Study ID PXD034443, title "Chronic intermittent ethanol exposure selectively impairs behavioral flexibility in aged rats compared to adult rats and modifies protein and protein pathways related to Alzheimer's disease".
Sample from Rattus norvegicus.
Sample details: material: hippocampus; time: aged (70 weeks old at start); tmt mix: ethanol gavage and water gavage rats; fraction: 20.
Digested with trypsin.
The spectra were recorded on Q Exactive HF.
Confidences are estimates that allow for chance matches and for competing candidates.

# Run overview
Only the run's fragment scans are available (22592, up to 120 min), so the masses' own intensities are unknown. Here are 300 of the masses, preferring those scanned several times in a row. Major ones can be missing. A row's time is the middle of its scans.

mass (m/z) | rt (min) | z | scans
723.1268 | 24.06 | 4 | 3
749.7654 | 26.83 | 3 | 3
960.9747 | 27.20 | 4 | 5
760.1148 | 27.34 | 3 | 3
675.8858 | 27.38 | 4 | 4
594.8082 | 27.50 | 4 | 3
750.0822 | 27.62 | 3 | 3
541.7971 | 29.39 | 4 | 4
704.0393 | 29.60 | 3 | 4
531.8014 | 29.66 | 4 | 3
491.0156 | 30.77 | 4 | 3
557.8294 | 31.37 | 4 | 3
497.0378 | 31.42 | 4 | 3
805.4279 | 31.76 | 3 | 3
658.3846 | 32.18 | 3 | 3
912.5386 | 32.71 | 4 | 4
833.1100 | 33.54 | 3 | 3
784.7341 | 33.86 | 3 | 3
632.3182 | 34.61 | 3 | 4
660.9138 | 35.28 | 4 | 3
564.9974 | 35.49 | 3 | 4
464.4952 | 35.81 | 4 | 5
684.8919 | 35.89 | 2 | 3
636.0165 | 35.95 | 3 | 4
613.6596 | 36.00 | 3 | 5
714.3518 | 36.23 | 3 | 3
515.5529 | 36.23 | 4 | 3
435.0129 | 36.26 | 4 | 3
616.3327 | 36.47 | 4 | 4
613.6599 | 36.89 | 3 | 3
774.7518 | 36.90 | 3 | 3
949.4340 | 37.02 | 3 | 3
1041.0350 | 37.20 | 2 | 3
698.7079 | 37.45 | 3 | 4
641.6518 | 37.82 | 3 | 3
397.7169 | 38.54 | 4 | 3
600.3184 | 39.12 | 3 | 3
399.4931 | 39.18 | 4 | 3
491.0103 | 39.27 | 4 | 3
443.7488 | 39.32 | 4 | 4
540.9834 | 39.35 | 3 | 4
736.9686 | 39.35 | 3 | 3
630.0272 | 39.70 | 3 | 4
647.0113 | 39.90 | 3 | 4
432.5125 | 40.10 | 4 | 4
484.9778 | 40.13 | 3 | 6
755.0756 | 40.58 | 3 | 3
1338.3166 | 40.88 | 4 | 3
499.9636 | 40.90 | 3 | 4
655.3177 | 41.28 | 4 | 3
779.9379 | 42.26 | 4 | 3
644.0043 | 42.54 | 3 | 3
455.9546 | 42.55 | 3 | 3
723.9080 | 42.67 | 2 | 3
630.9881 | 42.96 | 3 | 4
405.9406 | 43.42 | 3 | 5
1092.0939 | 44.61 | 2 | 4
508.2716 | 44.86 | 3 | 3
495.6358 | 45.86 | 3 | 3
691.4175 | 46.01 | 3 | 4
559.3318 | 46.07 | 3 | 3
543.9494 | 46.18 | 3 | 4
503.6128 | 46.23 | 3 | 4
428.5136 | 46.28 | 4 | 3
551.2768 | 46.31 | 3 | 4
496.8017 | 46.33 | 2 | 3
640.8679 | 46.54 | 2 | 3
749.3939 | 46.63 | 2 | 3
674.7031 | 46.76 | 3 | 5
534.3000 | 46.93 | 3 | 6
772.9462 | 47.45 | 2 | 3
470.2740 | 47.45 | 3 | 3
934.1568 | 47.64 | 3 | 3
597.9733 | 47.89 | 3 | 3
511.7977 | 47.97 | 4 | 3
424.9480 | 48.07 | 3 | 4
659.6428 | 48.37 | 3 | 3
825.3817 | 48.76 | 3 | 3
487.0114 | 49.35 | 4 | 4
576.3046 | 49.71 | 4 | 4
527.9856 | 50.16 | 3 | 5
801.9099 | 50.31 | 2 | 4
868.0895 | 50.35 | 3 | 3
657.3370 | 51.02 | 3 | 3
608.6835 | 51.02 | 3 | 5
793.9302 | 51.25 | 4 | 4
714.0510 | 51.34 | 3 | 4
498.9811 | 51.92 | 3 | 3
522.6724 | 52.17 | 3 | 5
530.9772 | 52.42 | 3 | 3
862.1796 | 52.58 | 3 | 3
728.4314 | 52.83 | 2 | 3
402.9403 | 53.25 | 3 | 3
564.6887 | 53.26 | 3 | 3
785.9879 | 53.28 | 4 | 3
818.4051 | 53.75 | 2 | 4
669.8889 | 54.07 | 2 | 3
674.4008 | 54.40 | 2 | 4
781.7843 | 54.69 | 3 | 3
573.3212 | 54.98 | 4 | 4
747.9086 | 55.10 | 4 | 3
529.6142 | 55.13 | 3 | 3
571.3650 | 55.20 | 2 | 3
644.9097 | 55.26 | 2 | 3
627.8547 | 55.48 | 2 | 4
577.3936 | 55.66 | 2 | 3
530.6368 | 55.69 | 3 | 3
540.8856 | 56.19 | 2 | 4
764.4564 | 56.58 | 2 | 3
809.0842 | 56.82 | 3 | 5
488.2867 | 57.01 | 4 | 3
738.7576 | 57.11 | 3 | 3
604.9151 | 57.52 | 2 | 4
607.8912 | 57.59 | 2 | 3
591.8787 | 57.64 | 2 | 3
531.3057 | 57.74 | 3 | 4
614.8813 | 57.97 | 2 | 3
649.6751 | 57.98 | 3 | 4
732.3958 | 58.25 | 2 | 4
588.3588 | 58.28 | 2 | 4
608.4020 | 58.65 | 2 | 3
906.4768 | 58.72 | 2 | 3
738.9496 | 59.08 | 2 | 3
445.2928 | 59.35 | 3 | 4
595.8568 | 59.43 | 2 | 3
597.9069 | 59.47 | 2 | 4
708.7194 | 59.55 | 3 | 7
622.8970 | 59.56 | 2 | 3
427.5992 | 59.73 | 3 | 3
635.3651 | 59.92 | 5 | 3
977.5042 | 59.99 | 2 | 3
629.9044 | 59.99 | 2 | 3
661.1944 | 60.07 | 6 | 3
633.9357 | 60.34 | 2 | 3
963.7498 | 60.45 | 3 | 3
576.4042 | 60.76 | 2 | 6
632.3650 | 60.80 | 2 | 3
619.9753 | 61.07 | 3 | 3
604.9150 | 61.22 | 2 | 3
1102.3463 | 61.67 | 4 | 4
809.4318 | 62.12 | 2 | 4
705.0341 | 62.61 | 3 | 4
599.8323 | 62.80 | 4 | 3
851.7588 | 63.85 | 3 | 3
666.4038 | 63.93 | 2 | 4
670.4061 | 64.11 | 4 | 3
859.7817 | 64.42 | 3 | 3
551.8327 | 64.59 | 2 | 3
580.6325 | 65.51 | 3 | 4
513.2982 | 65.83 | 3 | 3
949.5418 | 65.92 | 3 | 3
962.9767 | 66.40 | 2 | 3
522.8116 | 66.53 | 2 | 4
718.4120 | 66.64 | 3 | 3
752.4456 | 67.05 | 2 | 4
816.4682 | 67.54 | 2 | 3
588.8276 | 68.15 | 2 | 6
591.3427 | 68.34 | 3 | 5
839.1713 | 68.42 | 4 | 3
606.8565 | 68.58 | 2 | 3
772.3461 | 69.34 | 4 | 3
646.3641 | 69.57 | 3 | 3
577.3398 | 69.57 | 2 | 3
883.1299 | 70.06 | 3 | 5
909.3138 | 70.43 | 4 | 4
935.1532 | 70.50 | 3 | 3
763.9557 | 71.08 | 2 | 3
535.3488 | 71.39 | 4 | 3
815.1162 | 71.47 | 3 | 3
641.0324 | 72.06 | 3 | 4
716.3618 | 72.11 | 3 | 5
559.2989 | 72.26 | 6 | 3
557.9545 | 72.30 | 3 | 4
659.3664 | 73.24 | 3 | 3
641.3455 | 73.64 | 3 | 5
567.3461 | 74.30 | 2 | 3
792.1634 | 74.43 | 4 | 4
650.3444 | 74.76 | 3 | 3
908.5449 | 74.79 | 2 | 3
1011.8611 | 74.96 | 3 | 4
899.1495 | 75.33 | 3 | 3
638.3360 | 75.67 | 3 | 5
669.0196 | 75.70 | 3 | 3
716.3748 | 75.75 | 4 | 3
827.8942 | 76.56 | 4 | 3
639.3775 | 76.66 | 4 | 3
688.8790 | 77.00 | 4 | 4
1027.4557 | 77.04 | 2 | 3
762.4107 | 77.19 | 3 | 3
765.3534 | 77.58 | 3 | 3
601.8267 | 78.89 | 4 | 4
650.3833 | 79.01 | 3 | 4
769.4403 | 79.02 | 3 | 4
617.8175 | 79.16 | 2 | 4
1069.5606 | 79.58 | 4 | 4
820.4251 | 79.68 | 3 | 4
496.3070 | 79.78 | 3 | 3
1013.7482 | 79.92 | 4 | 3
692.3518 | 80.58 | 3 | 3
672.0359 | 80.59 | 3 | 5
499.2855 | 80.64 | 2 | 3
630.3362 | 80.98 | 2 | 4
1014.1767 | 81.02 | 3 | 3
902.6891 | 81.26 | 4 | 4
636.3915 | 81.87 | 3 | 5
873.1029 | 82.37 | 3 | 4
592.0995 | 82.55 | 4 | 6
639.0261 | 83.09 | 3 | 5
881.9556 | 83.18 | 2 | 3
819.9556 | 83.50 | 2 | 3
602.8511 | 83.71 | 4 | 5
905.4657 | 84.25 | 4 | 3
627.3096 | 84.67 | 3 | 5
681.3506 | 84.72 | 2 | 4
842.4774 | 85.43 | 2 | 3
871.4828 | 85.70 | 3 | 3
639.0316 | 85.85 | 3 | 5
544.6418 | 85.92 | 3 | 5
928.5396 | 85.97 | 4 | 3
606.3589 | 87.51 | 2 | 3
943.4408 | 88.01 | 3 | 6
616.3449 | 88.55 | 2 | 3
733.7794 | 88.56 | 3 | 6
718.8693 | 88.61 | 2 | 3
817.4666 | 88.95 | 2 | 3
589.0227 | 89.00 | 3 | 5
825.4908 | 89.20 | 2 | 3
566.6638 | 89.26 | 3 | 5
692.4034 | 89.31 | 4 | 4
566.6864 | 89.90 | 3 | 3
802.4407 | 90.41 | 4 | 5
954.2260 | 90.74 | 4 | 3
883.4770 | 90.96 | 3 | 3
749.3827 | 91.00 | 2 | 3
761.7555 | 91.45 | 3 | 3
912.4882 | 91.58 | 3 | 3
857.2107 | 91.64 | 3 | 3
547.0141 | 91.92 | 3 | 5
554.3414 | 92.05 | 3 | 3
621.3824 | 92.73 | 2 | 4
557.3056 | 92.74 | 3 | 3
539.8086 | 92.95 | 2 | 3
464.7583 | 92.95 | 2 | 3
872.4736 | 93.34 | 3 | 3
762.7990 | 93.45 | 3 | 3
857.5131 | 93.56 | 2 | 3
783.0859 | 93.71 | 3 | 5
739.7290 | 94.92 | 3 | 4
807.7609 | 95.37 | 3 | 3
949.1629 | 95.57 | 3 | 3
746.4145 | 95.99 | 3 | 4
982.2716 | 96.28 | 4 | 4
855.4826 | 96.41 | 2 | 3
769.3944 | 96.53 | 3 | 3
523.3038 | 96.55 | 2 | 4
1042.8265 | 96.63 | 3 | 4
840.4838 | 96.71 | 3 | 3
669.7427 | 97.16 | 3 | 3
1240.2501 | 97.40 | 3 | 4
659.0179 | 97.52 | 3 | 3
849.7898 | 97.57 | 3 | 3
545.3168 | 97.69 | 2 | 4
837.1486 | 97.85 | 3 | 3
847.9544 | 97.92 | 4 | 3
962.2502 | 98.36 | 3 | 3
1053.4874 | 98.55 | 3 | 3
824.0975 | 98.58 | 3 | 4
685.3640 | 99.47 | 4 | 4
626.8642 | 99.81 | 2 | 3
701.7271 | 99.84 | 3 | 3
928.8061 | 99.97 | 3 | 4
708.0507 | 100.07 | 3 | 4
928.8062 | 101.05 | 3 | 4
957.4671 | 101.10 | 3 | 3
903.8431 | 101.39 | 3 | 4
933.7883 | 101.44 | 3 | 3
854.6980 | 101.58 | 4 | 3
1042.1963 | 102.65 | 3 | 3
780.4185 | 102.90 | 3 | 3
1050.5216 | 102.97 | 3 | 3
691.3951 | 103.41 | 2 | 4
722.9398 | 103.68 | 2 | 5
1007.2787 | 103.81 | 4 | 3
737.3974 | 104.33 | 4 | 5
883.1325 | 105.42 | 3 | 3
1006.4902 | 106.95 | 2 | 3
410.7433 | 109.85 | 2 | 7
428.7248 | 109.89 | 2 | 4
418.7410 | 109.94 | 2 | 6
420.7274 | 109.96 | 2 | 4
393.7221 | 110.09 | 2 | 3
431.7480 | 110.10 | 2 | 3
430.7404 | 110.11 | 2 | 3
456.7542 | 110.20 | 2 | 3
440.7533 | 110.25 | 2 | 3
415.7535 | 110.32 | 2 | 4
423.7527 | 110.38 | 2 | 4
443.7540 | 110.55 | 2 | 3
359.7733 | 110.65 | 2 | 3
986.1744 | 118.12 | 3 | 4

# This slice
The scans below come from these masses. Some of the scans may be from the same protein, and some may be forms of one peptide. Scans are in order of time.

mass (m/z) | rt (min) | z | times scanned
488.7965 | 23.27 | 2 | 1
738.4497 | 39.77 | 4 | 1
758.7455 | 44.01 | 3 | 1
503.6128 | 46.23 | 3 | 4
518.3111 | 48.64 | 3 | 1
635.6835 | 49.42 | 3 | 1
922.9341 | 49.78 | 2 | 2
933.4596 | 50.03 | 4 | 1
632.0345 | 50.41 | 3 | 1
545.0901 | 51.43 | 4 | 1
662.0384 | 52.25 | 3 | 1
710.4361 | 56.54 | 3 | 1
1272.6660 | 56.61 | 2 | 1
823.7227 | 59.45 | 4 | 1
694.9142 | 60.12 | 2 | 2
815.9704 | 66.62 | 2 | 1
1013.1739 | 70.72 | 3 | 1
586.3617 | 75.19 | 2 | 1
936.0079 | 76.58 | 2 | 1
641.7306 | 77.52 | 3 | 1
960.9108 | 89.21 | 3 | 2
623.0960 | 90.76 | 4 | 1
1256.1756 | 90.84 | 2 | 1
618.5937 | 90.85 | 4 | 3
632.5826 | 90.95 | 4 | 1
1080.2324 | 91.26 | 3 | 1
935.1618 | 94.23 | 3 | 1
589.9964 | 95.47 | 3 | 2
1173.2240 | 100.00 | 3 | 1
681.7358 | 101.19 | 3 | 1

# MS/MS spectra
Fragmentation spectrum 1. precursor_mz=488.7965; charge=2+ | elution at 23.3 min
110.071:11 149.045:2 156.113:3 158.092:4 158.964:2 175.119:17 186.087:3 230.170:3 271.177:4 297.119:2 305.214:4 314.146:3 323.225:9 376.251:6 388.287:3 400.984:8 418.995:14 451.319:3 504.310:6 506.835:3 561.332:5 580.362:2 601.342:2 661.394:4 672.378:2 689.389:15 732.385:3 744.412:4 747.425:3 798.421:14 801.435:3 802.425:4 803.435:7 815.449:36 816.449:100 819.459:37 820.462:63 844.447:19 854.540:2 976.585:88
Sequence: (tmtpro)-AGAQGIR
Confidence: low, 45%
Could also be: (tmtpro)-AGAQGLR (low, 45%)
The sequence fits with Ile and with Leu.
From: Anaphase-promoting complex subunit 2 (Anapc2, F7EWF8)
Identified fragments, assuming the first: 158.09 y1-17 | 175.12 y1 | 271.18 y2-17 | 305.21 tag ion | 376.25 b1 | 504.31 b3 | 601.34 y6 | 661.39 a5 | 689.39 b5 | 976.59 prec

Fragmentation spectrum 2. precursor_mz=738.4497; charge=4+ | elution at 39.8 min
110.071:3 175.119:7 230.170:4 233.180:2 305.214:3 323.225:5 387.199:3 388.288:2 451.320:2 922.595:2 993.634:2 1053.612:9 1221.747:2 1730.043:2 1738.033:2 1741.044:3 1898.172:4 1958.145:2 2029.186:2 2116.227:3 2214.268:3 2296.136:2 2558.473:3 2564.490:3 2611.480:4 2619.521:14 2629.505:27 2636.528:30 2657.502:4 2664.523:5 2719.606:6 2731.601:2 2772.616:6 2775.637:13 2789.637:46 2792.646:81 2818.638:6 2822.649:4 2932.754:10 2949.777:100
Sequence: (tmtpro)-K(tmtpro)GQAVELMK(tmtpro)PHK(tmtpro)PDR
Confidence: high, 90%
Could also be: nothing close
From: Protein phosphatase 1E (Ppm1e, Q80Z30)
Identified fragments: 110.07 imm. H | 175.12 y1 | 305.21 tag ion | 387.20 y3 | 922.60 b3 | 993.63 b4 | 1053.61 y6 | 1221.75 b6 | 1730.04 y9 | 1898.17 b9 | 1958.15 y11 | 2029.19 y12 | 2214.27 y14

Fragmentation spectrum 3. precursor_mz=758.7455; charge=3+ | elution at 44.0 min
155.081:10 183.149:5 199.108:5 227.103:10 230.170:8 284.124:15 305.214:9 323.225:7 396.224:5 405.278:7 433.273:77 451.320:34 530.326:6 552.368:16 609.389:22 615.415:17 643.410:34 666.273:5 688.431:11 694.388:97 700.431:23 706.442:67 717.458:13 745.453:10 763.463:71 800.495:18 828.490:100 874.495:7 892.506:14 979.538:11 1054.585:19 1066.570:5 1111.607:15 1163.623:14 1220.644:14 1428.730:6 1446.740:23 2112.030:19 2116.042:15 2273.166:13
Sequence: (tmtpro)-QPIGQPEGPSSEGPGTK(tmtpro)
Confidence: very high, 99%
Could also be: nothing close
From: Similar to RalBP1 associated Eps domain containing protein 2 (RalBP1-interacting protein 2) (Predicted) (Reps2, A6K2P2)
Identified fragments: 155.08 internal-GP | 199.11 internal-PE-28 | 227.10 internal-PE | 284.12 internal-PEG | 305.21 tag ion | 396.22 internal-PIGQ | 405.28 a1 | 433.27 b1 | 451.32 y1 | 530.33 b2 | 552.37 y2 | 609.39 y3 | 615.42 a3 | 643.41 b3 | 688.43 y4-18 | 700.43 b4 | 706.44 y4 | 745.45 y5-18 | 763.46 y5 | 800.50 a5 | 828.49 b5 | 874.50 y6-18 | 892.51 y6 | 979.54 y7 | 1054.59 b7 | 1066.57 y8 | 1111.61 b8 | 1163.62 y9 | 1220.64 y10 | 1428.73 y12-18 | 1446.74 y12

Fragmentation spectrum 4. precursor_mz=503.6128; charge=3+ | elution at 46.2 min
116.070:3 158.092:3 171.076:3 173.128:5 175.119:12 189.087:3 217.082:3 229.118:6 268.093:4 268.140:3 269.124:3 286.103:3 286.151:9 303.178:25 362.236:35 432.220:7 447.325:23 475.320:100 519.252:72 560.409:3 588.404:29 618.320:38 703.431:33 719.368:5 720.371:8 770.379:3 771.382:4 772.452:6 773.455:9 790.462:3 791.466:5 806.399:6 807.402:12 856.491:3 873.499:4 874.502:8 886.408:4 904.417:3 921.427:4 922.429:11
Sequence: (tmtpro)-GIIDSTVSEQR
Confidence: very high, 99%
Could also be: nothing close
From: Plasma membrane calcium-transporting ATPase 1 (Atp2b1, P11505)
Identified fragments: 158.09 y1-17 | 171.08 internal-ST-18 | 175.12 y1 | 189.09 internal-ST | 217.08 internal-SE | 229.12 internal-ID | 286.15 y2-17 | 303.18 y2 | 362.24 b1 | 432.22 y3 | 447.33 a2 | 475.32 b2 | 519.25 y4 | 560.41 a3 | 588.40 b3 | 618.32 y5 | 703.43 b4 | 719.37 y6 | 772.45 b5-18 | 790.46 b5 | 806.40 y7 | 873.50 b6-18 | 921.43 y8

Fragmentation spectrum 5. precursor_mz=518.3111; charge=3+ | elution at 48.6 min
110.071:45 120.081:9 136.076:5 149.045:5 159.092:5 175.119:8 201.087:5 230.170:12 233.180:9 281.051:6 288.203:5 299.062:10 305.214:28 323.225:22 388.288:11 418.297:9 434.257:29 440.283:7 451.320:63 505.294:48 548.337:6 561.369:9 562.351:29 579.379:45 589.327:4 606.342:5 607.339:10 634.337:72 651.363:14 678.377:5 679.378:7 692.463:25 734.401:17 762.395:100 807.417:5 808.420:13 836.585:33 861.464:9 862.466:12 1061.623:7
Sequence: (tmtpro)-EAEQVLQK(tmtpro)
Confidence: very high, 98%
Could also be: nothing close
From: Non-structural maintenance of chromosomes element 1 homolog (Nsmce1, Q499U6)
Identified fragments: 201.09 internal-AE | 305.21 tag ion | 434.26 b1 | 451.32 y1 | 505.29 b2 | 561.37 y2-18 | 562.35 y2-17 | 579.38 y2 | 606.34 a3 | 634.34 b3 | 692.46 y3 | 734.40 a4 | 762.40 b4 | 861.46 b5

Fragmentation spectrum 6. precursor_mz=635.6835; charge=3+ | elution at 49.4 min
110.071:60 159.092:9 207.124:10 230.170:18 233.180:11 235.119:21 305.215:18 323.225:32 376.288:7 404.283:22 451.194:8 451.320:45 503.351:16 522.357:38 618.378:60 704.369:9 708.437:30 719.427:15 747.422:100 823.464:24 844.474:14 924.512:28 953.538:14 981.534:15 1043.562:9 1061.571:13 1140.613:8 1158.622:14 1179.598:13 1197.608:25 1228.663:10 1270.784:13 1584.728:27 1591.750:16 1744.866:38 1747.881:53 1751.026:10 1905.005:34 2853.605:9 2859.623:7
Sequence: (tmtpro)-FDHLEEHLEK(tmtpro)
Confidence: low, 60%
Could also be: other (low, 40%)
From: Mediator of RNA polymerase II transcription subunit 10 (Med10, D4A7K6), if the peptide is right
Identified fragments: 110.07 imm. H | 305.22 tag ion | 451.32 y1 | 704.37 b3

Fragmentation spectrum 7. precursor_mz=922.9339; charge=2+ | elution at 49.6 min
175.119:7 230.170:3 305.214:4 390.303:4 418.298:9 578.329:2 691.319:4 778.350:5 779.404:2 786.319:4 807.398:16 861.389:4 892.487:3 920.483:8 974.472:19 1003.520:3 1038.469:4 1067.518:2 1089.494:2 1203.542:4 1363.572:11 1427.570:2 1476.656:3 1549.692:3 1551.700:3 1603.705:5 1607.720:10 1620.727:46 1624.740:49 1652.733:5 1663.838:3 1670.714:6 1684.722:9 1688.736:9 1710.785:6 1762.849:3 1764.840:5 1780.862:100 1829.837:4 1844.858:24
Sequence: (tmtpro)-LC(cam)NDLM(ox)SC(cam)VQER
Confidence: very high, 99%
Could also be: nothing close
From: Protein kinase C and casein kinase substrate in neurons protein 1 (Pacsin1, Q9Z0W5)
Identified fragments: 175.12 y1 | 305.21 tag ion | 390.30 a1 | 418.30 b1 | 578.33 b2 | 691.32 y5 | 778.35 y6 | 779.40 a4 | 807.40 b4 | 861.39 y7-64 | 892.49 a5 | 920.48 b5 | 974.47 y8-64 | 1003.52 b6-64 | 1038.47 y8 | 1067.52 b6 | 1089.49 y9-64 | 1203.54 y10-64 | 1363.57 y11-64 | 1427.57 y11 | 1652.73 b11-18 | 1844.86 prec

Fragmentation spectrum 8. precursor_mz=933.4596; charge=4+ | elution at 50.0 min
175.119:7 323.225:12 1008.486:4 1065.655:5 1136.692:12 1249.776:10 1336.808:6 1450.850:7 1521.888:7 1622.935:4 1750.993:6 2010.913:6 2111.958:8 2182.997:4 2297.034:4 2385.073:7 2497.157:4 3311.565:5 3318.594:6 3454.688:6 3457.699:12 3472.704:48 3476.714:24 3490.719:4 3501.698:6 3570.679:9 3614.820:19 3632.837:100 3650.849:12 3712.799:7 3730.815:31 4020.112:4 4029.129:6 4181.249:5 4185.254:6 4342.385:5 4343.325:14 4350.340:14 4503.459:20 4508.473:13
Sequence: (tmtpro)-K(tmtpro)AEGAALSNATGAVESTSQAGDRGSVS(ph)SYDR
Confidence: very low, 25%
Could also be: (tmtpro)-K(tmtpro)AEGAALSNATGAVESTSQAGDRGSVSS(ph)YDR (very low, 25%); (tmtpro)-K(tmtpro)AEGAALSNATGAVESTSQAGDRGS(ph)VSSYDR (very low, 20%); (tmtpro)-K(tmtpro)AEGAALSNATGAVES(ph)TSQAGDRGSVSSYDR (very low, 5%); other (very low, 25%)
The doubt is over which residue is modified.
From: Protein kinase C and casein kinase substrate in neurons protein 1 (Pacsin1, Q9Z0W5), if the peptide is right
Identified fragments, assuming the first: 175.12 y1 | 1008.49 y9-98 | 1065.66 b5 | 1136.69 b6 | 1249.78 b7 | 1336.81 b8 | 1450.85 b9 | 1521.89 b10 | 1622.94 b11 | 1750.99 b13 | 2010.91 y20-98 | 2111.96 y21-98 | 2183.00 y22-98 | 2297.03 y23-98 | 2497.16 y25-98 | 3730.82 prec

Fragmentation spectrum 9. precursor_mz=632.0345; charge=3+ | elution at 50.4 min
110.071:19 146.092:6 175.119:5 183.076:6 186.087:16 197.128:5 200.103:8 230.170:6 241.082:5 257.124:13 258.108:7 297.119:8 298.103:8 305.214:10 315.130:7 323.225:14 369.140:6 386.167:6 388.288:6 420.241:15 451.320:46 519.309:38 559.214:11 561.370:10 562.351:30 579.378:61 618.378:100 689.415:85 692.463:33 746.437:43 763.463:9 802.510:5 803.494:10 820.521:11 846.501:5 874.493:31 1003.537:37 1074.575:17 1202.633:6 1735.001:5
Sequence: (tmtpro)-DVVAGQEAQIQK(tmtpro)
Confidence: very high, 99%
Could also be: nothing close
From: Golgin subfamily A member 1 (Golga1, A6JEW1)
Identified fragments: 186.09 internal-GQ | 200.10 internal-AQ | 257.12 internal-AGQ | 258.11 internal-QE | 297.12 internal-GQE-18 | 305.21 tag ion | 315.13 internal-GQE | 386.17 internal-AGQE | 420.24 b1 | 451.32 y1 | 519.31 b2 | 561.37 y2-18 | 562.35 y2-17 | 579.38 y2 | 618.38 b3 | 689.42 b4 | 692.46 y3 | 746.44 b5 | 802.51 y4-18 | 803.49 y4-17 | 820.52 y4 | 846.50 a6 | 874.49 b6 | 1003.54 b7 | 1074.58 b8 | 1202.63 b9

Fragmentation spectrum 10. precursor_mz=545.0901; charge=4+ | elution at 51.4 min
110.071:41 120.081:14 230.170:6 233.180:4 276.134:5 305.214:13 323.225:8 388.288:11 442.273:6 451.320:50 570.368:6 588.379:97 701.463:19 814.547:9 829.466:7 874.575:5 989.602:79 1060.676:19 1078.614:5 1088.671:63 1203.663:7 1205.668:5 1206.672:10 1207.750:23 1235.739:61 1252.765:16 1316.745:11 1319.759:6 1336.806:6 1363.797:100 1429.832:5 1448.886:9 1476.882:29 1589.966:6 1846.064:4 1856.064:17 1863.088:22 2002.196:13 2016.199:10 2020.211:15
Sequence: (tmtpro)-HK(tmtpro)DVFQLIHK(tmtpro)
Confidence: very high, 99%
Could also be: nothing close
From: Vacuolar protein sorting-associated protein 41 homolog (Vps41, A0A8I5ZWM9)
Identified fragments: 110.07 imm. H | 120.08 imm. F | 276.13 internal-FQ | 305.21 tag ion | 442.27 b1 | 451.32 y1 | 570.37 y2-18 | 588.38 y2 | 701.46 y3 | 814.55 y4 | 874.58 b2 | 989.60 b3 | 1060.68 a4 | 1088.67 b4 | 1207.75 a5 | 1235.74 b5 | 1363.80 b6 | 1448.89 a7 | 1476.88 b7 | 1589.97 b8

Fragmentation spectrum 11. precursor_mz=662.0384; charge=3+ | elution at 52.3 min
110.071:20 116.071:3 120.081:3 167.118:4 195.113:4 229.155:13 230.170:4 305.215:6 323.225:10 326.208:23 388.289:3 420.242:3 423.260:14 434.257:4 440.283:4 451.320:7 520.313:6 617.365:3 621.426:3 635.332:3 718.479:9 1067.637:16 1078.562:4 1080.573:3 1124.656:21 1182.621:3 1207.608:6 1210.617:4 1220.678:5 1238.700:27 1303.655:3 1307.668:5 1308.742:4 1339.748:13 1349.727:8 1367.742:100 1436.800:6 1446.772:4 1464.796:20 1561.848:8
Sequence: (tmtpro)-ESNK(tmtpro)GNEPPPPPL
Confidence: very high, 99%
Could also be: nothing close
From: E3 ubiquitin-protein ligase KCMF1 (Kcmf1, A0A0G2JX46)
Identified fragments: 167.12 internal-PP-28 | 195.11 internal-PP | 229.16 y2 | 305.22 tag ion | 326.21 y3 | 423.26 y4 | 434.26 b1 | 520.31 y5 | 617.37 y6 | 635.33 b3 | 1067.64 b4 | 1124.66 b5 | 1220.68 b6-18 | 1238.70 b6 | 1339.75 a7 | 1349.73 b7-18 | 1367.74 b7 | 1436.80 a8 | 1446.77 b8-18 | 1464.80 b8 | 1561.85 b9

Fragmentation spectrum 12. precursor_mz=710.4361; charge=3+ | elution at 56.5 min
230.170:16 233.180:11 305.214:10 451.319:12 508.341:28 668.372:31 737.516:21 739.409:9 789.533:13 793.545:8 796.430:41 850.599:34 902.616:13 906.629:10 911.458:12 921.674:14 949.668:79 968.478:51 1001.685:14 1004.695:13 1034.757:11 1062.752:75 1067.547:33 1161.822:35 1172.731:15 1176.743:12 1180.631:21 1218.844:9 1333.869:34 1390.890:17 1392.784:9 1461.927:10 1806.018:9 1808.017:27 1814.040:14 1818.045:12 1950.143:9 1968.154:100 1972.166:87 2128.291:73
Sequence: (tmtpro)-K(tmtpro)LVIVGDGAC(cam)GK(tmtpro)
Confidence: very high, 99%
Could also be: nothing close
From: Transforming protein RhoA (Rhoa, P61589)
Identified fragments: 305.21 tag ion | 451.32 y1 | 508.34 y2 | 668.37 y3 | 737.52 b1 | 739.41 y4 | 796.43 y5 | 850.60 b2 | 911.46 y6 | 921.67 a3 | 949.67 b3 | 968.48 y7 | 1034.76 a4 | 1062.75 b4 | 1067.55 y8 | 1161.82 b5 | 1180.63 y9 | 1218.84 b6 | 1333.87 b7 | 1390.89 b8 | 1392.78 y11 | 1461.93 b9

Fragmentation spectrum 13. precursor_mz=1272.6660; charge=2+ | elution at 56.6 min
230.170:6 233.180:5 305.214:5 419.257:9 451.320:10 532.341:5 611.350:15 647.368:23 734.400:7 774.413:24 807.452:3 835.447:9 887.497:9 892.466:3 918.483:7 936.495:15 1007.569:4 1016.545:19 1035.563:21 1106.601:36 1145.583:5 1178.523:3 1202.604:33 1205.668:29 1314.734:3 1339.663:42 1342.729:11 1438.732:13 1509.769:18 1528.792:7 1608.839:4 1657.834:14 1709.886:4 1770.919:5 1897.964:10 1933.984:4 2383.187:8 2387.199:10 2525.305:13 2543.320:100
Sequence: (tmtpro)-NLDSTTVAVHGEEIYC(cam)K(tmtpro)
Confidence: very high, 99%
Could also be: nothing close
From: Cysteine and glycine-rich protein 1 (Csrp1, P47875)
Identified fragments: 305.21 tag ion | 419.26 b1 | 451.32 y1 | 532.34 b2 | 611.35 y2 | 647.37 b3 | 734.40 b4 | 774.41 y3 | 807.45 a5 | 835.45 b5 | 887.50 y4 | 918.48 b6-18 | 936.50 b6 | 1007.57 a7 | 1016.55 y5 | 1035.56 b7 | 1106.60 b8 | 1145.58 y6 | 1202.60 y7 | 1205.67 b9 | 1314.73 a10 | 1339.66 y8 | 1342.73 b10 | 1438.73 y9 | 1509.77 y10 | 1528.79 b12 | 1608.84 y11 | 1657.83 b13 | 1709.89 y12 | 1770.92 b14 | 1897.96 y14 | 1933.98 b15

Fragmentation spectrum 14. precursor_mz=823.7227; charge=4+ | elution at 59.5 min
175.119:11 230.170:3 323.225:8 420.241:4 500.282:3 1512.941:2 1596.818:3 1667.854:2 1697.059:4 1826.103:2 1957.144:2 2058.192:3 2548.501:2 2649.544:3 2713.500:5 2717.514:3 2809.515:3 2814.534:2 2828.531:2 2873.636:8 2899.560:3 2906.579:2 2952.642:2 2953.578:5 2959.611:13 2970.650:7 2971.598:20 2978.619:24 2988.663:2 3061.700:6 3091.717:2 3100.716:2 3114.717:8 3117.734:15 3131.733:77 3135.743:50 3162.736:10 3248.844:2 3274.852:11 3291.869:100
Sequence: no reliable match

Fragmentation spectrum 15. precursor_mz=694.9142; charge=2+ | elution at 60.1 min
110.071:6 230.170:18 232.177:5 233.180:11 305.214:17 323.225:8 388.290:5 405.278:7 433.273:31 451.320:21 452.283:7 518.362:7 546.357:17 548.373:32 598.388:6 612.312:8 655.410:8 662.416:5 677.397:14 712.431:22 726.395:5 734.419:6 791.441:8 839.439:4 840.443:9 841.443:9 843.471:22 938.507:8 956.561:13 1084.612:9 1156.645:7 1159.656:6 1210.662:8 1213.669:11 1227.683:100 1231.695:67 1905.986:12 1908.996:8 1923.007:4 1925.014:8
Sequence: (tmtpro)-QIMGGFK(tmtpro)
Confidence: very high, 99%
Could also be: nothing close
From: Protein kinase C and casein kinase substrate in neurons protein 1 (Pacsin1, Q9Z0W5)
Identified fragments: 305.21 tag ion | 405.28 a1 | 433.27 b1 | 451.32 y1 | 518.36 a2 | 546.36 b2 | 598.39 y2 | 655.41 y3 | 677.40 b3 | 712.43 y4 | 734.42 b4 | 791.44 b5 | 843.47 y5 | 938.51 b6 | 956.56 y6

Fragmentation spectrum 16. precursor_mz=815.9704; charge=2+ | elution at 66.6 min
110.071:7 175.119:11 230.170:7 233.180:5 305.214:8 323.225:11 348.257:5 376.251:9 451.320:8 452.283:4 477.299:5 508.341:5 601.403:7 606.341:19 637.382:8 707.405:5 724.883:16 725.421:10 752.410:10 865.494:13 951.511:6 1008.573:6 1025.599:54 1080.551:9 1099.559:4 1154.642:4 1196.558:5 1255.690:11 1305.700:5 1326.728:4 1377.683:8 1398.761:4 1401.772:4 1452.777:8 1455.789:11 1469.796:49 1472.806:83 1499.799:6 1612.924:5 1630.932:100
Sequence: (tmtpro)-ATEPPTESLLLR
Confidence: high, 90%
Could also be: nothing close
From: Plasma membrane calcium-transporting ATPase 1 (Atp2b1, P11505) (or a close relative)
Identified fragments: 175.12 y1 | 305.21 tag ion | 348.26 a1 | 376.25 b1 | 477.30 b2 | 601.40 y5 | 606.34 b3 | 1008.57 y9-17 | 1025.60 y9 | 1099.56 b8-18 | 1154.64 y10 | 1255.69 y11 | 1630.93 prec

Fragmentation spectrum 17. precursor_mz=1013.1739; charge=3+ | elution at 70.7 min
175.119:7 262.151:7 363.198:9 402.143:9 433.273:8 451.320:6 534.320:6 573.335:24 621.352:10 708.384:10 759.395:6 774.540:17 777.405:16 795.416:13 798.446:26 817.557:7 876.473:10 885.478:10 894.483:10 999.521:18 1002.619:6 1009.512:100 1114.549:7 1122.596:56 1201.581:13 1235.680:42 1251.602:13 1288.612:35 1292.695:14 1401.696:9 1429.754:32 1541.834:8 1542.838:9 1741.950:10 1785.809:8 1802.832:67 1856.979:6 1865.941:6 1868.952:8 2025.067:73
Sequence: (tmtpro)-QTSSSVDIIPGSC(cam)ISSN(deam)NSPQPLTSR
Confidence: very high, 98%
Could also be: nothing close
From: Metabotropic glycine receptor (Gpr158, D4A6L0)
Identified fragments: 175.12 y1 | 262.15 y2 | 363.20 y3 | 402.14 internal-PGSC(cam) | 433.27 b1 | 534.32 b2 | 573.34 y5 | 621.35 b3 | 708.38 b4 | 777.41 b5-18 | 795.42 b5 | 798.45 y7 | 876.47 b6-18 | 885.48 y8 | 894.48 b6 | 999.52 y9 | 1009.51 b7 | 1114.55 y10 | 1122.60 b8 | 1201.58 y11 | 1235.68 b9 | 1288.61 y12 | 1401.70 y13 | 1785.81 y17-17 | 1802.83 y17

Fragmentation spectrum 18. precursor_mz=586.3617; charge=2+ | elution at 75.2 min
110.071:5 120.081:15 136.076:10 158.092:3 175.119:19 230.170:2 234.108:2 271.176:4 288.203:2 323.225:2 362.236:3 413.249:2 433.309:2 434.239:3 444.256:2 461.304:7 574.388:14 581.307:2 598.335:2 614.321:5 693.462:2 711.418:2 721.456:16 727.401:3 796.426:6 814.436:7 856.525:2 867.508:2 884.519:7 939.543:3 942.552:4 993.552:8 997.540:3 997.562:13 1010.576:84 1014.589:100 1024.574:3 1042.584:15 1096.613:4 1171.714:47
Sequence: (tmtpro)-GVIFYLR
Confidence: very high, 99%
Could also be: nothing close
From: Apoptosis-inducing factor 1, mitochondrial (Aifm1, Q9JM53)
Identified fragments: 120.08 imm. F | 136.08 imm. Y | 158.09 y1-17 | 175.12 y1 | 271.18 y2-17 | 288.20 y2 | 362.24 b1 | 433.31 a2 | 434.24 y3-17 | 461.30 b2 | 574.39 b3 | 581.31 y4-17 | 598.34 y4 | 693.46 a4 | 711.42 y5 | 721.46 b4 | 856.53 a5 | 884.52 b5 | 1171.71 prec

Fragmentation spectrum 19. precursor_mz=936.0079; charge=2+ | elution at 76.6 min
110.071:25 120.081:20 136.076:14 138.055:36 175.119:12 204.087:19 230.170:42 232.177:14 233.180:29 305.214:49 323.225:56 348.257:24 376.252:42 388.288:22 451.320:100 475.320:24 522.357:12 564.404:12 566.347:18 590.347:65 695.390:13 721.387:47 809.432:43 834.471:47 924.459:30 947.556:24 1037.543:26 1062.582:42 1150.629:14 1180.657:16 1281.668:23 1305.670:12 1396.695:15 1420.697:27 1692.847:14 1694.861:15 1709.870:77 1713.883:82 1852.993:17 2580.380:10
Sequence: (tmtpro)-AVDMLLDNEDK(tmtpro)
Confidence: very high, 99%
Could also be: nothing close
From: Vacuolar protein sorting-associated protein 41 homolog (Vps41, A0A8I5ZWM9)
Identified fragments: 305.21 tag ion | 348.26 a1 | 376.25 b1 | 451.32 y1 | 475.32 b2 | 566.35 y2 | 590.35 b3 | 695.39 y3 | 721.39 b4 | 809.43 y4 | 834.47 b5 | 924.46 y5 | 947.56 b6 | 1037.54 y6 | 1062.58 b7 | 1150.63 y7 | 1281.67 y8 | 1305.67 b9 | 1396.70 y9 | 1420.70 b10

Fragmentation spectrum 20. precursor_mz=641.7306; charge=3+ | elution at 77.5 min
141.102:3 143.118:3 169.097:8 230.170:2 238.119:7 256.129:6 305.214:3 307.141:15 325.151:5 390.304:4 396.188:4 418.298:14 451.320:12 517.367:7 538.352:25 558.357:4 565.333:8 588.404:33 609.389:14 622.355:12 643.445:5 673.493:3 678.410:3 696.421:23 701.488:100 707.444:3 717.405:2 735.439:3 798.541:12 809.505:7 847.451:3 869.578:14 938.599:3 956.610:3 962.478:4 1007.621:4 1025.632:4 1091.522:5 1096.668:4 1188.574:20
Sequence: (tmtpro)-IVALPASSALSASK(tmtpro)
Confidence: very high, 99%
Could also be: nothing close
From: Metabotropic glycine receptor (Gpr158, D4A6L0)
Identified fragments: 141.10 internal-PA-28 | 169.10 internal-PA | 238.12 internal-PAS-18 | 256.13 internal-PAS | 305.21 tag ion | 390.30 a1 | 418.30 b1 | 451.32 y1 | 517.37 b2 | 538.35 y2 | 588.40 b3 | 609.39 y3 | 673.49 a4 | 678.41 y4-18 | 696.42 y4 | 701.49 b4 | 798.54 b5 | 809.51 y5 | 869.58 b6 | 938.60 b7-18 | 956.61 b7 | 1025.63 b8-18 | 1096.67 b9-18

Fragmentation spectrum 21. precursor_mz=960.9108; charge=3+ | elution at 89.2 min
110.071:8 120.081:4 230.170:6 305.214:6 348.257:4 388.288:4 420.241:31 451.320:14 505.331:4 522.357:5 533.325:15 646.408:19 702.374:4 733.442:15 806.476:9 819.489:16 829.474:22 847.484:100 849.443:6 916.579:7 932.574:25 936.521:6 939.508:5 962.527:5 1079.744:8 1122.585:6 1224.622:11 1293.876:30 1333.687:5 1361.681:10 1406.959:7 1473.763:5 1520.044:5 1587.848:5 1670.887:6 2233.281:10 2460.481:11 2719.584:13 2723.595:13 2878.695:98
Sequence: (tmtpro)-DPNAFLFDHLLTLK(tmtpro)PVK(tmtpro)
Confidence: very high, 99%
Could also be: nothing close
From: Eukaryotic translation initiation factor 3 subunit M (Eif3m, A6HNV6)
Identified fragments: 110.07 imm. H | 120.08 imm. F | 305.21 tag ion | 420.24 b1 | 451.32 y1 | 702.37 b4 | 849.44 b5 | 962.53 b6 | 1079.74 y4 | 1224.62 b8 | 1293.88 y6 | 1333.69 a9 | 1361.68 b9 | 1406.96 y7 | 1520.04 y8 | 1587.85 b11 | 1670.89 b12-18

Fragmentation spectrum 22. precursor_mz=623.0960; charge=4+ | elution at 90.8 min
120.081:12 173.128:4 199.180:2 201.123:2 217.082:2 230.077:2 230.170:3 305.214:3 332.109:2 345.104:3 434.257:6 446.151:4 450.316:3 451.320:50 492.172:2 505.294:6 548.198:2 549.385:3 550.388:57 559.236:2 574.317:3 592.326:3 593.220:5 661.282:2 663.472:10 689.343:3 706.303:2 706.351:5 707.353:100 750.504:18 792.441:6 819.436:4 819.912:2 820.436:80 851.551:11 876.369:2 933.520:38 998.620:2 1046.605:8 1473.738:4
Sequence: (tmtpro)-EASDIILTDDNFTSIVK(tmtpro)
Confidence: very high, 99%
Could also be: nothing close
From: Plasma membrane calcium-transporting ATPase 1 (Atp2b1, P11505) (or a close relative)
Identified fragments: 120.08 imm. F | 173.13 internal-SI-28 | 201.12 internal-SI | 217.08 internal-TD | 230.08 internal-DN | 305.21 tag ion | 332.11 internal-TDD | 345.10 internal-DDN | 434.26 b1 | 446.15 internal-TDDN | 451.32 y1 | 492.17 internal-DDNF | 505.29 b2 | 550.39 y2 | 574.32 b3-18 | 592.33 b3 | 663.47 y3 | 689.34 b4-18 | 707.35 b4 | 750.50 y4 | 792.44 a5 | 820.44 b5 | 851.55 y5 | 933.52 b6 | 998.62 y6 | 1046.61 b7 | 1473.74 b11-18

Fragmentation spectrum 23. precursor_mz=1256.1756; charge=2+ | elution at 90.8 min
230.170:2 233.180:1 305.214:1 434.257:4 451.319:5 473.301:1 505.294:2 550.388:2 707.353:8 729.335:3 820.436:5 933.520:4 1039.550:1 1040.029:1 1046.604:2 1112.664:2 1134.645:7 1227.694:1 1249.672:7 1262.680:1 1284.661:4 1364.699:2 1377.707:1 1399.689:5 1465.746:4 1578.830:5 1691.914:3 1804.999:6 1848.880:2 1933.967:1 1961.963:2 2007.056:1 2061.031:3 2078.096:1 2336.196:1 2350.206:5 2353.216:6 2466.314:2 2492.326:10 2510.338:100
Compared with scan 22, this peptide measures about 21.98 Da heavier. Recurring here: scan 22's b1, b2, b4, b5, b6, b7, y1 and y2.
Sequence: (tmtpro)-EASDIILTDDNFTSIVK(tmtpro) + a sodium ion in place of a proton (+21.982 Da) (site open)
Confidence: high, 90%
Could also be: nothing close
From: Plasma membrane calcium-transporting ATPase 1 (Atp2b1, P11505) (or a close relative)
Identified fragments: 305.21 tag ion | 434.26 b1 | 451.32 y1 | 505.29 b2 | 550.39 y2 | 707.35 b4 | 820.44 b5 | 933.52 b6 | 1039.55 y16(2+) | 1046.60 b7 | 1112.66 y7 | 1249.67 y8 | 1262.68 b9 | 1364.70 y9 | 1399.69 b10 | 1465.75 y10 | 1578.83 y11 | 1691.91 y12 | 1805.00 y13 | 1848.88 b14 | 1933.97 a15 | 1961.96 b15 | 2007.06 y15 | 2061.03 b16 | 2078.10 y16

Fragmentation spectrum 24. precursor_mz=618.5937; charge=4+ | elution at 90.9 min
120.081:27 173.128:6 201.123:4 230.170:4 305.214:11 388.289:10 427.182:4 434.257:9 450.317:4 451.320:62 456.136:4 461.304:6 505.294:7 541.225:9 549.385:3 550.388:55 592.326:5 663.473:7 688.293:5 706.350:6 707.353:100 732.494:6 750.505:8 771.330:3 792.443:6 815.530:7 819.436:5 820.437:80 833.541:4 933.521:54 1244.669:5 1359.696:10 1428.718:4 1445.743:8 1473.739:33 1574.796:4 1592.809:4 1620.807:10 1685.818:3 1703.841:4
Sequence: (tmtpro)-EASDIILT(-h2o)DDNFTSIVK(tmtpro)
Confidence: very low, 30%
Could also be: (tmtpro)-EASDIILTDDNFT(-h2o)SIVK(tmtpro) (very low, 30%); (tmtpro)-EASDIILTD(-h2o)DNFTSIVK(tmtpro) (very low, 15%); (tmtpro)-EASDIILTDD(-h2o)NFTSIVK(tmtpro) (very low, 10%); other (very low, 15%)
The doubt is over which residue is modified.
From: Plasma membrane calcium-transporting ATPase 1 (Atp2b1, P11505) (or a close relative)
Identified fragments, assuming the first: 120.08 imm. F | 173.13 internal-SI-28 | 201.12 internal-SI | 305.21 tag ion | 427.18 internal-LT(-h2o)DD | 434.26 b1 | 451.32 y1 | 505.29 b2 | 550.39 y2 | 592.33 b3 | 663.47 y3 | 707.35 b4 | 732.49 y4-18 | 750.51 y4 | 792.44 a5 | 820.44 b5 | 833.54 y5-18 | 933.52 b6 | 1244.67 b9 | 1359.70 b10 | 1445.74 a11 | 1473.74 b11 | 1592.81 a12 | 1620.81 b12 | 1703.84 b13-18

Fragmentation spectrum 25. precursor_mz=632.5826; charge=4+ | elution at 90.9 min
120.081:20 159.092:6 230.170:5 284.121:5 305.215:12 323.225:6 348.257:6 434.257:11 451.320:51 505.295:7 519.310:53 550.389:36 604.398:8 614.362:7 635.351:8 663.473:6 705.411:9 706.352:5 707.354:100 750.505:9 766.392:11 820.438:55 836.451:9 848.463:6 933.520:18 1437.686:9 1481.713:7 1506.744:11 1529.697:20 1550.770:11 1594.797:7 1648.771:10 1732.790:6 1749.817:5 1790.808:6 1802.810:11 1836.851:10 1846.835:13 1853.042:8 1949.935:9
Compared with scan 22, this peptide measures about 37.95 Da heavier. Recurring here: that scan's b2, b4, b5, b6, y1, y2, y3 and y4.
Sequence: (tmtpro)-EASDIILTDDNFTSIVK(tmtpro), carrying a calcium ion in place of two protons (+37.947 Da) at an undetermined site
Confidence: high, 90%
Could also be: nothing close
From: Plasma membrane calcium-transporting ATPase 1 (Atp2b1, P11505) (or a close relative)
Identified fragments: 120.08 imm. F | 305.22 tag ion | 434.26 b1 | 451.32 y1 | 505.30 b2 | 550.39 y2 | 663.47 y3 | 707.35 b4 | 750.51 y4 | 820.44 b5 | 933.52 b6 | 1481.71 y10 | 1529.70 b11 | 1594.80 y11 | 1846.84 b14-18

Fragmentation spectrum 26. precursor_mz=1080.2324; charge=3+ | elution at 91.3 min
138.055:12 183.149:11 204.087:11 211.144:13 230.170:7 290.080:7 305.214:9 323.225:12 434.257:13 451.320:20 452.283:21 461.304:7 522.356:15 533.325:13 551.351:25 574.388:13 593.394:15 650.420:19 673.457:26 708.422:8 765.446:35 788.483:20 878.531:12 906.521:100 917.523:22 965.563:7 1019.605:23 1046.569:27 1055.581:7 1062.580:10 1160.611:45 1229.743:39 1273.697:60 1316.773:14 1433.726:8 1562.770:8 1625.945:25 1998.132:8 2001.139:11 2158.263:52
Sequence: (tmtpro)-GVLVDEENIC(cam)ESC(cam)LSPILPTDAAK(tmtpro)
Confidence: very high, 99%
Could also be: nothing close
From: Vacuolar protein sorting-associated protein 41 homolog (Vps41, A0A8I5ZWM9)
Identified fragments: 183.15 internal-PI-28 | 211.14 internal-PI | 290.08 internal-C(cam)E | 305.21 tag ion | 451.32 y1 | 461.30 b2 | 522.36 y2 | 574.39 b3 | 593.39 y3 | 673.46 b4 | 708.42 y4 | 788.48 b5 | 906.52 y6 | 917.52 b6 | 1019.61 y7 | 1046.57 b7 | 1160.61 b8 | 1229.74 y9 | 1273.70 b9 | 1316.77 y10 | 1433.73 b10 | 1562.77 b11

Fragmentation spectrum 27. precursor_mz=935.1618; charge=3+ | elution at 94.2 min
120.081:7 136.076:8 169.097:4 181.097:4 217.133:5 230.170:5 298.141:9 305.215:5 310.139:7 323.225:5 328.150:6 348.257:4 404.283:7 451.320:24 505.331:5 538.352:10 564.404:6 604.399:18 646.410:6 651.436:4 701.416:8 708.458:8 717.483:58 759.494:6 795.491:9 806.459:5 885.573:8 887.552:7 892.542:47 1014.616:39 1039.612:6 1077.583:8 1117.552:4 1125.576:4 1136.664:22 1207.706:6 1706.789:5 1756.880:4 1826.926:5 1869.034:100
Sequence: (tmtpro)-LDIIQPLPETC(cam)EEISSDALTVR
Confidence: low, 60%
Could also be: other (low, 40%)
From: Vacuolar protein sorting-associated protein 41 homolog (Vps41, A0A8I5ZWM9), if the peptide is right
Identified fragments: 305.22 tag ion | 505.33 a2 | 646.41 b3 | 759.49 b4 | 887.55 b5 | 1706.79 y15

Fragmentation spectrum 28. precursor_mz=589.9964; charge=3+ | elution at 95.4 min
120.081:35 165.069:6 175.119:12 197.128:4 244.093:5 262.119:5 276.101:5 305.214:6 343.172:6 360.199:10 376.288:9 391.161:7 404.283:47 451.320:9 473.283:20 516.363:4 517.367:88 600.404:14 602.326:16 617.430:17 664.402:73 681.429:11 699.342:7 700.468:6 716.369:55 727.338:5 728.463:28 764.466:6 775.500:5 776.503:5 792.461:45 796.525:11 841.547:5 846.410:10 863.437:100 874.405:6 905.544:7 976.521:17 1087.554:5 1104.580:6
Sequence: (tmtpro)-VLM(ox)QLFNEINAR
Confidence: very high, 99%
Could also be: nothing close
From: Plasma membrane calcium-transporting ATPase 1 (Atp2b1, P11505)
Identified fragments: 120.08 imm. F | 175.12 y1 | 244.09 internal-NE | 262.12 internal-FN | 276.10 internal-M(ox)Q | 305.21 tag ion | 343.17 y3-17 | 360.20 y3 | 376.29 a1 | 391.16 internal-FNE | 404.28 b1 | 473.28 y4 | 517.37 b2 | 600.40 b3-64 | 602.33 y5 | 664.40 b3 | 699.34 y6-17 | 716.37 y6 | 728.46 b4-64 | 764.47 a4 | 792.46 b4 | 841.55 b5-64 | 846.41 y7-17 | 863.44 y7 | 905.54 b5 | 976.52 y8 | 1087.55 y9-17 | 1104.58 y9

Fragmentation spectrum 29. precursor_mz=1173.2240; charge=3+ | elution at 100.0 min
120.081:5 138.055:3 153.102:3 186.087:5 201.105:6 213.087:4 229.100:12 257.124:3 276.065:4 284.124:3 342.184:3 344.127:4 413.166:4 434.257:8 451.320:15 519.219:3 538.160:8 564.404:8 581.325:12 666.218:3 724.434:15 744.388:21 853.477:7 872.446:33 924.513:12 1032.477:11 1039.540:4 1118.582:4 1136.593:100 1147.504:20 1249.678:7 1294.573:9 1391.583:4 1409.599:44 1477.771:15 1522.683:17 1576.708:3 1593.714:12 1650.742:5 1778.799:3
Sequence: (tmtpro)-EFYQC(cam)DFDIAGQFDPMIPDAEC(cam)LK(tmtpro)
Confidence: very high, 99%
Could also be: nothing close
From: Histidine--tRNA ligase, cytoplasmic (Hars1, Q4QQV4)
Identified fragments: 120.08 imm. F | 186.09 internal-GQ | 201.11 internal-PM-28 | 213.09 internal-DP | 229.10 internal-PM | 257.12 internal-AGQ | 276.07 internal-C(cam)D | 284.12 internal-PDA | 342.18 internal-PMI | 344.13 internal-DPM | 413.17 internal-PDAE | 434.26 b1 | 451.32 y1 | 538.16 internal-C(cam)DFD | 564.40 y2 | 581.33 b2 | 724.43 y3 | 744.39 b3 | 853.48 y4 | 872.45 b4 | 924.51 y5 | 1032.48 b5 | 1039.54 y6 | 1118.58 y7-18 | 1136.59 y7 | 1147.50 b6 | 1249.68 y8 | 1294.57 b7 | 1391.58 b8-18 | 1409.60 b8 | 1477.77 y10 | 1522.68 b9 | 1593.71 b10 | 1650.74 b11 | 1778.80 b12

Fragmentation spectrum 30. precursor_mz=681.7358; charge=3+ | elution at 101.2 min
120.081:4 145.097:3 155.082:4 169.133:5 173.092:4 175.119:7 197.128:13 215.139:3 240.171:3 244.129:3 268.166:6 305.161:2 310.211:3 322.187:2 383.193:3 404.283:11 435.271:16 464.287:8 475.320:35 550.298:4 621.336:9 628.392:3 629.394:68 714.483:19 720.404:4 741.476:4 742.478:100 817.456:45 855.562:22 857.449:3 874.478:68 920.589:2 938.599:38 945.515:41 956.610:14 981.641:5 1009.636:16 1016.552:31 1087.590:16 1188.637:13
Sequence: (tmtpro)-VAPGILTAAAGPVADLFR
Confidence: very high, 99%
Could also be: nothing close
From: Similar to RalBP1 associated Eps domain containing protein 2 (RalBP1-interacting protein 2) (Predicted) (Reps2, A6K2P2)
Identified fragments: 120.08 imm. F | 145.10 internal-TA-28 | 155.08 internal-PG | 169.13 internal-PV-28 | 173.09 internal-TA | 175.12 y1 | 197.13 internal-PV | 215.14 internal-LT | 244.13 internal-TAA | 268.17 internal-PGI | 305.16 y2-17 | 322.19 y2 | 383.19 internal-PVAD | 404.28 b1 | 435.27 y3 | 475.32 b2 | 550.30 y4 | 621.34 y5 | 629.39 b4 | 714.48 a5 | 720.40 y6 | 742.48 b5 | 817.46 y7 | 855.56 b6 | 857.45 y8-17 | 874.48 y8 | 938.60 b7-18 | 945.52 y9 | 956.61 b7 | 1009.64 b8-18 | 1016.55 y10 | 1087.59 y11 | 1188.64 y12

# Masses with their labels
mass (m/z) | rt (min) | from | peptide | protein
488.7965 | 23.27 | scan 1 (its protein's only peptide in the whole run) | (tmtpro)-AGAQGIR (I or L uncertain) | Anapc2 (rests on one peptide)
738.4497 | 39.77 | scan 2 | (tmtpro)-K(tmtpro)GQAVELMK(tmtpro)PHK(tmtpro)PDR | Ppm1e
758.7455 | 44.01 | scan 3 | (tmtpro)-QPIGQPEGPSSEGPGTK(tmtpro) | Reps2
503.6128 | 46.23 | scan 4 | (tmtpro)-GIIDSTVSEQR | Atp2b1
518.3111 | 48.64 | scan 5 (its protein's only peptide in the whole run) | (tmtpro)-EAEQVLQK(tmtpro) | Nsmce1 (rests on one peptide)
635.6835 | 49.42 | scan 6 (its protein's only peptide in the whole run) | (tmtpro)-FDHLEEHLEK(tmtpro) (uncertain) | Med10, if the peptide is right (rests on one peptide)
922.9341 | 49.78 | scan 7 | (tmtpro)-LC(cam)NDLM(ox)SC(cam)VQER | Pacsin1
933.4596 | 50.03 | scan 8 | (tmtpro)-K(tmtpro)AEGAALSNATGAVESTSQAGDRGSVS(ph)SYDR (only a guess) | Pacsin1, if the peptide is right
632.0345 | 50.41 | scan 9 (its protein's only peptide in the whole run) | (tmtpro)-DVVAGQEAQIQK(tmtpro) | Golga1 (rests on one peptide)
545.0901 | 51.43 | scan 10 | (tmtpro)-HK(tmtpro)DVFQLIHK(tmtpro) | Vps41
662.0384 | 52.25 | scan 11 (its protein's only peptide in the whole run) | (tmtpro)-ESNK(tmtpro)GNEPPPPPL | Kcmf1 (rests on one peptide)
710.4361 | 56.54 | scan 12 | (tmtpro)-K(tmtpro)LVIVGDGAC(cam)GK(tmtpro) | Rhoa
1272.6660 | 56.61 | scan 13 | (tmtpro)-NLDSTTVAVHGEEIYC(cam)K(tmtpro) | Csrp1
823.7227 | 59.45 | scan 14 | unknown | -
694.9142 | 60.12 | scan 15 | (tmtpro)-QIMGGFK(tmtpro) | Pacsin1
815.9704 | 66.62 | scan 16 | (tmtpro)-ATEPPTESLLLR | Atp2b1 (or a close relative)
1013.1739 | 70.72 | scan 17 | (tmtpro)-QTSSSVDIIPGSC(cam)ISSN(deam)NSPQPLTSR | Gpr158
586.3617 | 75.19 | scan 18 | (tmtpro)-GVIFYLR | Aifm1
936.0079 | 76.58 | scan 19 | (tmtpro)-AVDMLLDNEDK(tmtpro) | Vps41
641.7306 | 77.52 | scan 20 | (tmtpro)-IVALPASSALSASK(tmtpro) | Gpr158
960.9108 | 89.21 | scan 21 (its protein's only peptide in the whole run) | (tmtpro)-DPNAFLFDHLLTLK(tmtpro)PVK(tmtpro) | Eif3m (rests on one peptide)
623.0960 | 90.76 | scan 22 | (tmtpro)-EASDIILTDDNFTSIVK(tmtpro) | Atp2b1 (or a close relative)
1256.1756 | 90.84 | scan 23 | (tmtpro)-EASDIILTDDNFTSIVK(tmtpro) + a sodium ion in place of a proton (+21.982 Da) (site open) | Atp2b1 (or a close relative)
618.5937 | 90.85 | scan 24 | (tmtpro)-EASDIILT(-h2o)DDNFTSIVK(tmtpro) (site uncertain) | Atp2b1 (or a close relative)
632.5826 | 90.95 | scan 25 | (tmtpro)-EASDIILTDDNFTSIVK(tmtpro) plus a calcium ion in place of two protons (+37.947 Da), site not determined | Atp2b1 (or a close relative)
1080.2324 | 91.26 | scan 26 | (tmtpro)-GVLVDEENIC(cam)ESC(cam)LSPILPTDAAK(tmtpro) | Vps41
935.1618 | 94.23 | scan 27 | (tmtpro)-LDIIQPLPETC(cam)EEISSDALTVR (uncertain) | Vps41, if the peptide is right
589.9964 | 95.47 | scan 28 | (tmtpro)-VLM(ox)QLFNEINAR | Atp2b1
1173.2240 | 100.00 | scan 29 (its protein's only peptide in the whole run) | (tmtpro)-EFYQC(cam)DFDIAGQFDPMIPDAEC(cam)LK(tmtpro) | Hars1 (rests on one peptide)
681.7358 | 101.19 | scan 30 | (tmtpro)-VAPGILTAAAGPVADLFR | Reps2

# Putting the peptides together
- Scans 3 and 30: 2 peptides of Similar to RalBP1 associated Eps domain containing protein 2 (RalBP1-interacting protein 2) (Predicted) (Reps2, A6K2P2). These scans cover residues 50-67 and 218-234 of its 649 residues.
- Scans 4, 16, 22, 23, 24, 25 and 28: 4 peptides of Plasma membrane calcium-transporting ATPase 1 (Atp2b1, P11505). These scans cover residues 779-789, 824-840, 903-914 and 980-991 of its 1220 residues. 2 of the peptides could also come from a close relative.
- Scans 7 and 15: 2 peptides of Protein kinase C and casein kinase substrate in neurons protein 1 (Pacsin1, Q9Z0W5). These scans cover residues 35-46 and 121-127 of its 441 residues. Scan 8 may belong here too.
- Scans 10, 19 and 26: 3 peptides of Vacuolar protein sorting-associated protein 41 homolog (Vps41, A0A8I5ZWM9). These scans cover residues 552-561, 583-593 and 798-821 of its 870 residues. Scan 27 may belong here too.
- Scans 17 and 20: 2 peptides of Metabotropic glycine receptor (Gpr158, D4A6L0). These scans cover residues 1139-1164 and 1183-1196 of its 1202 residues.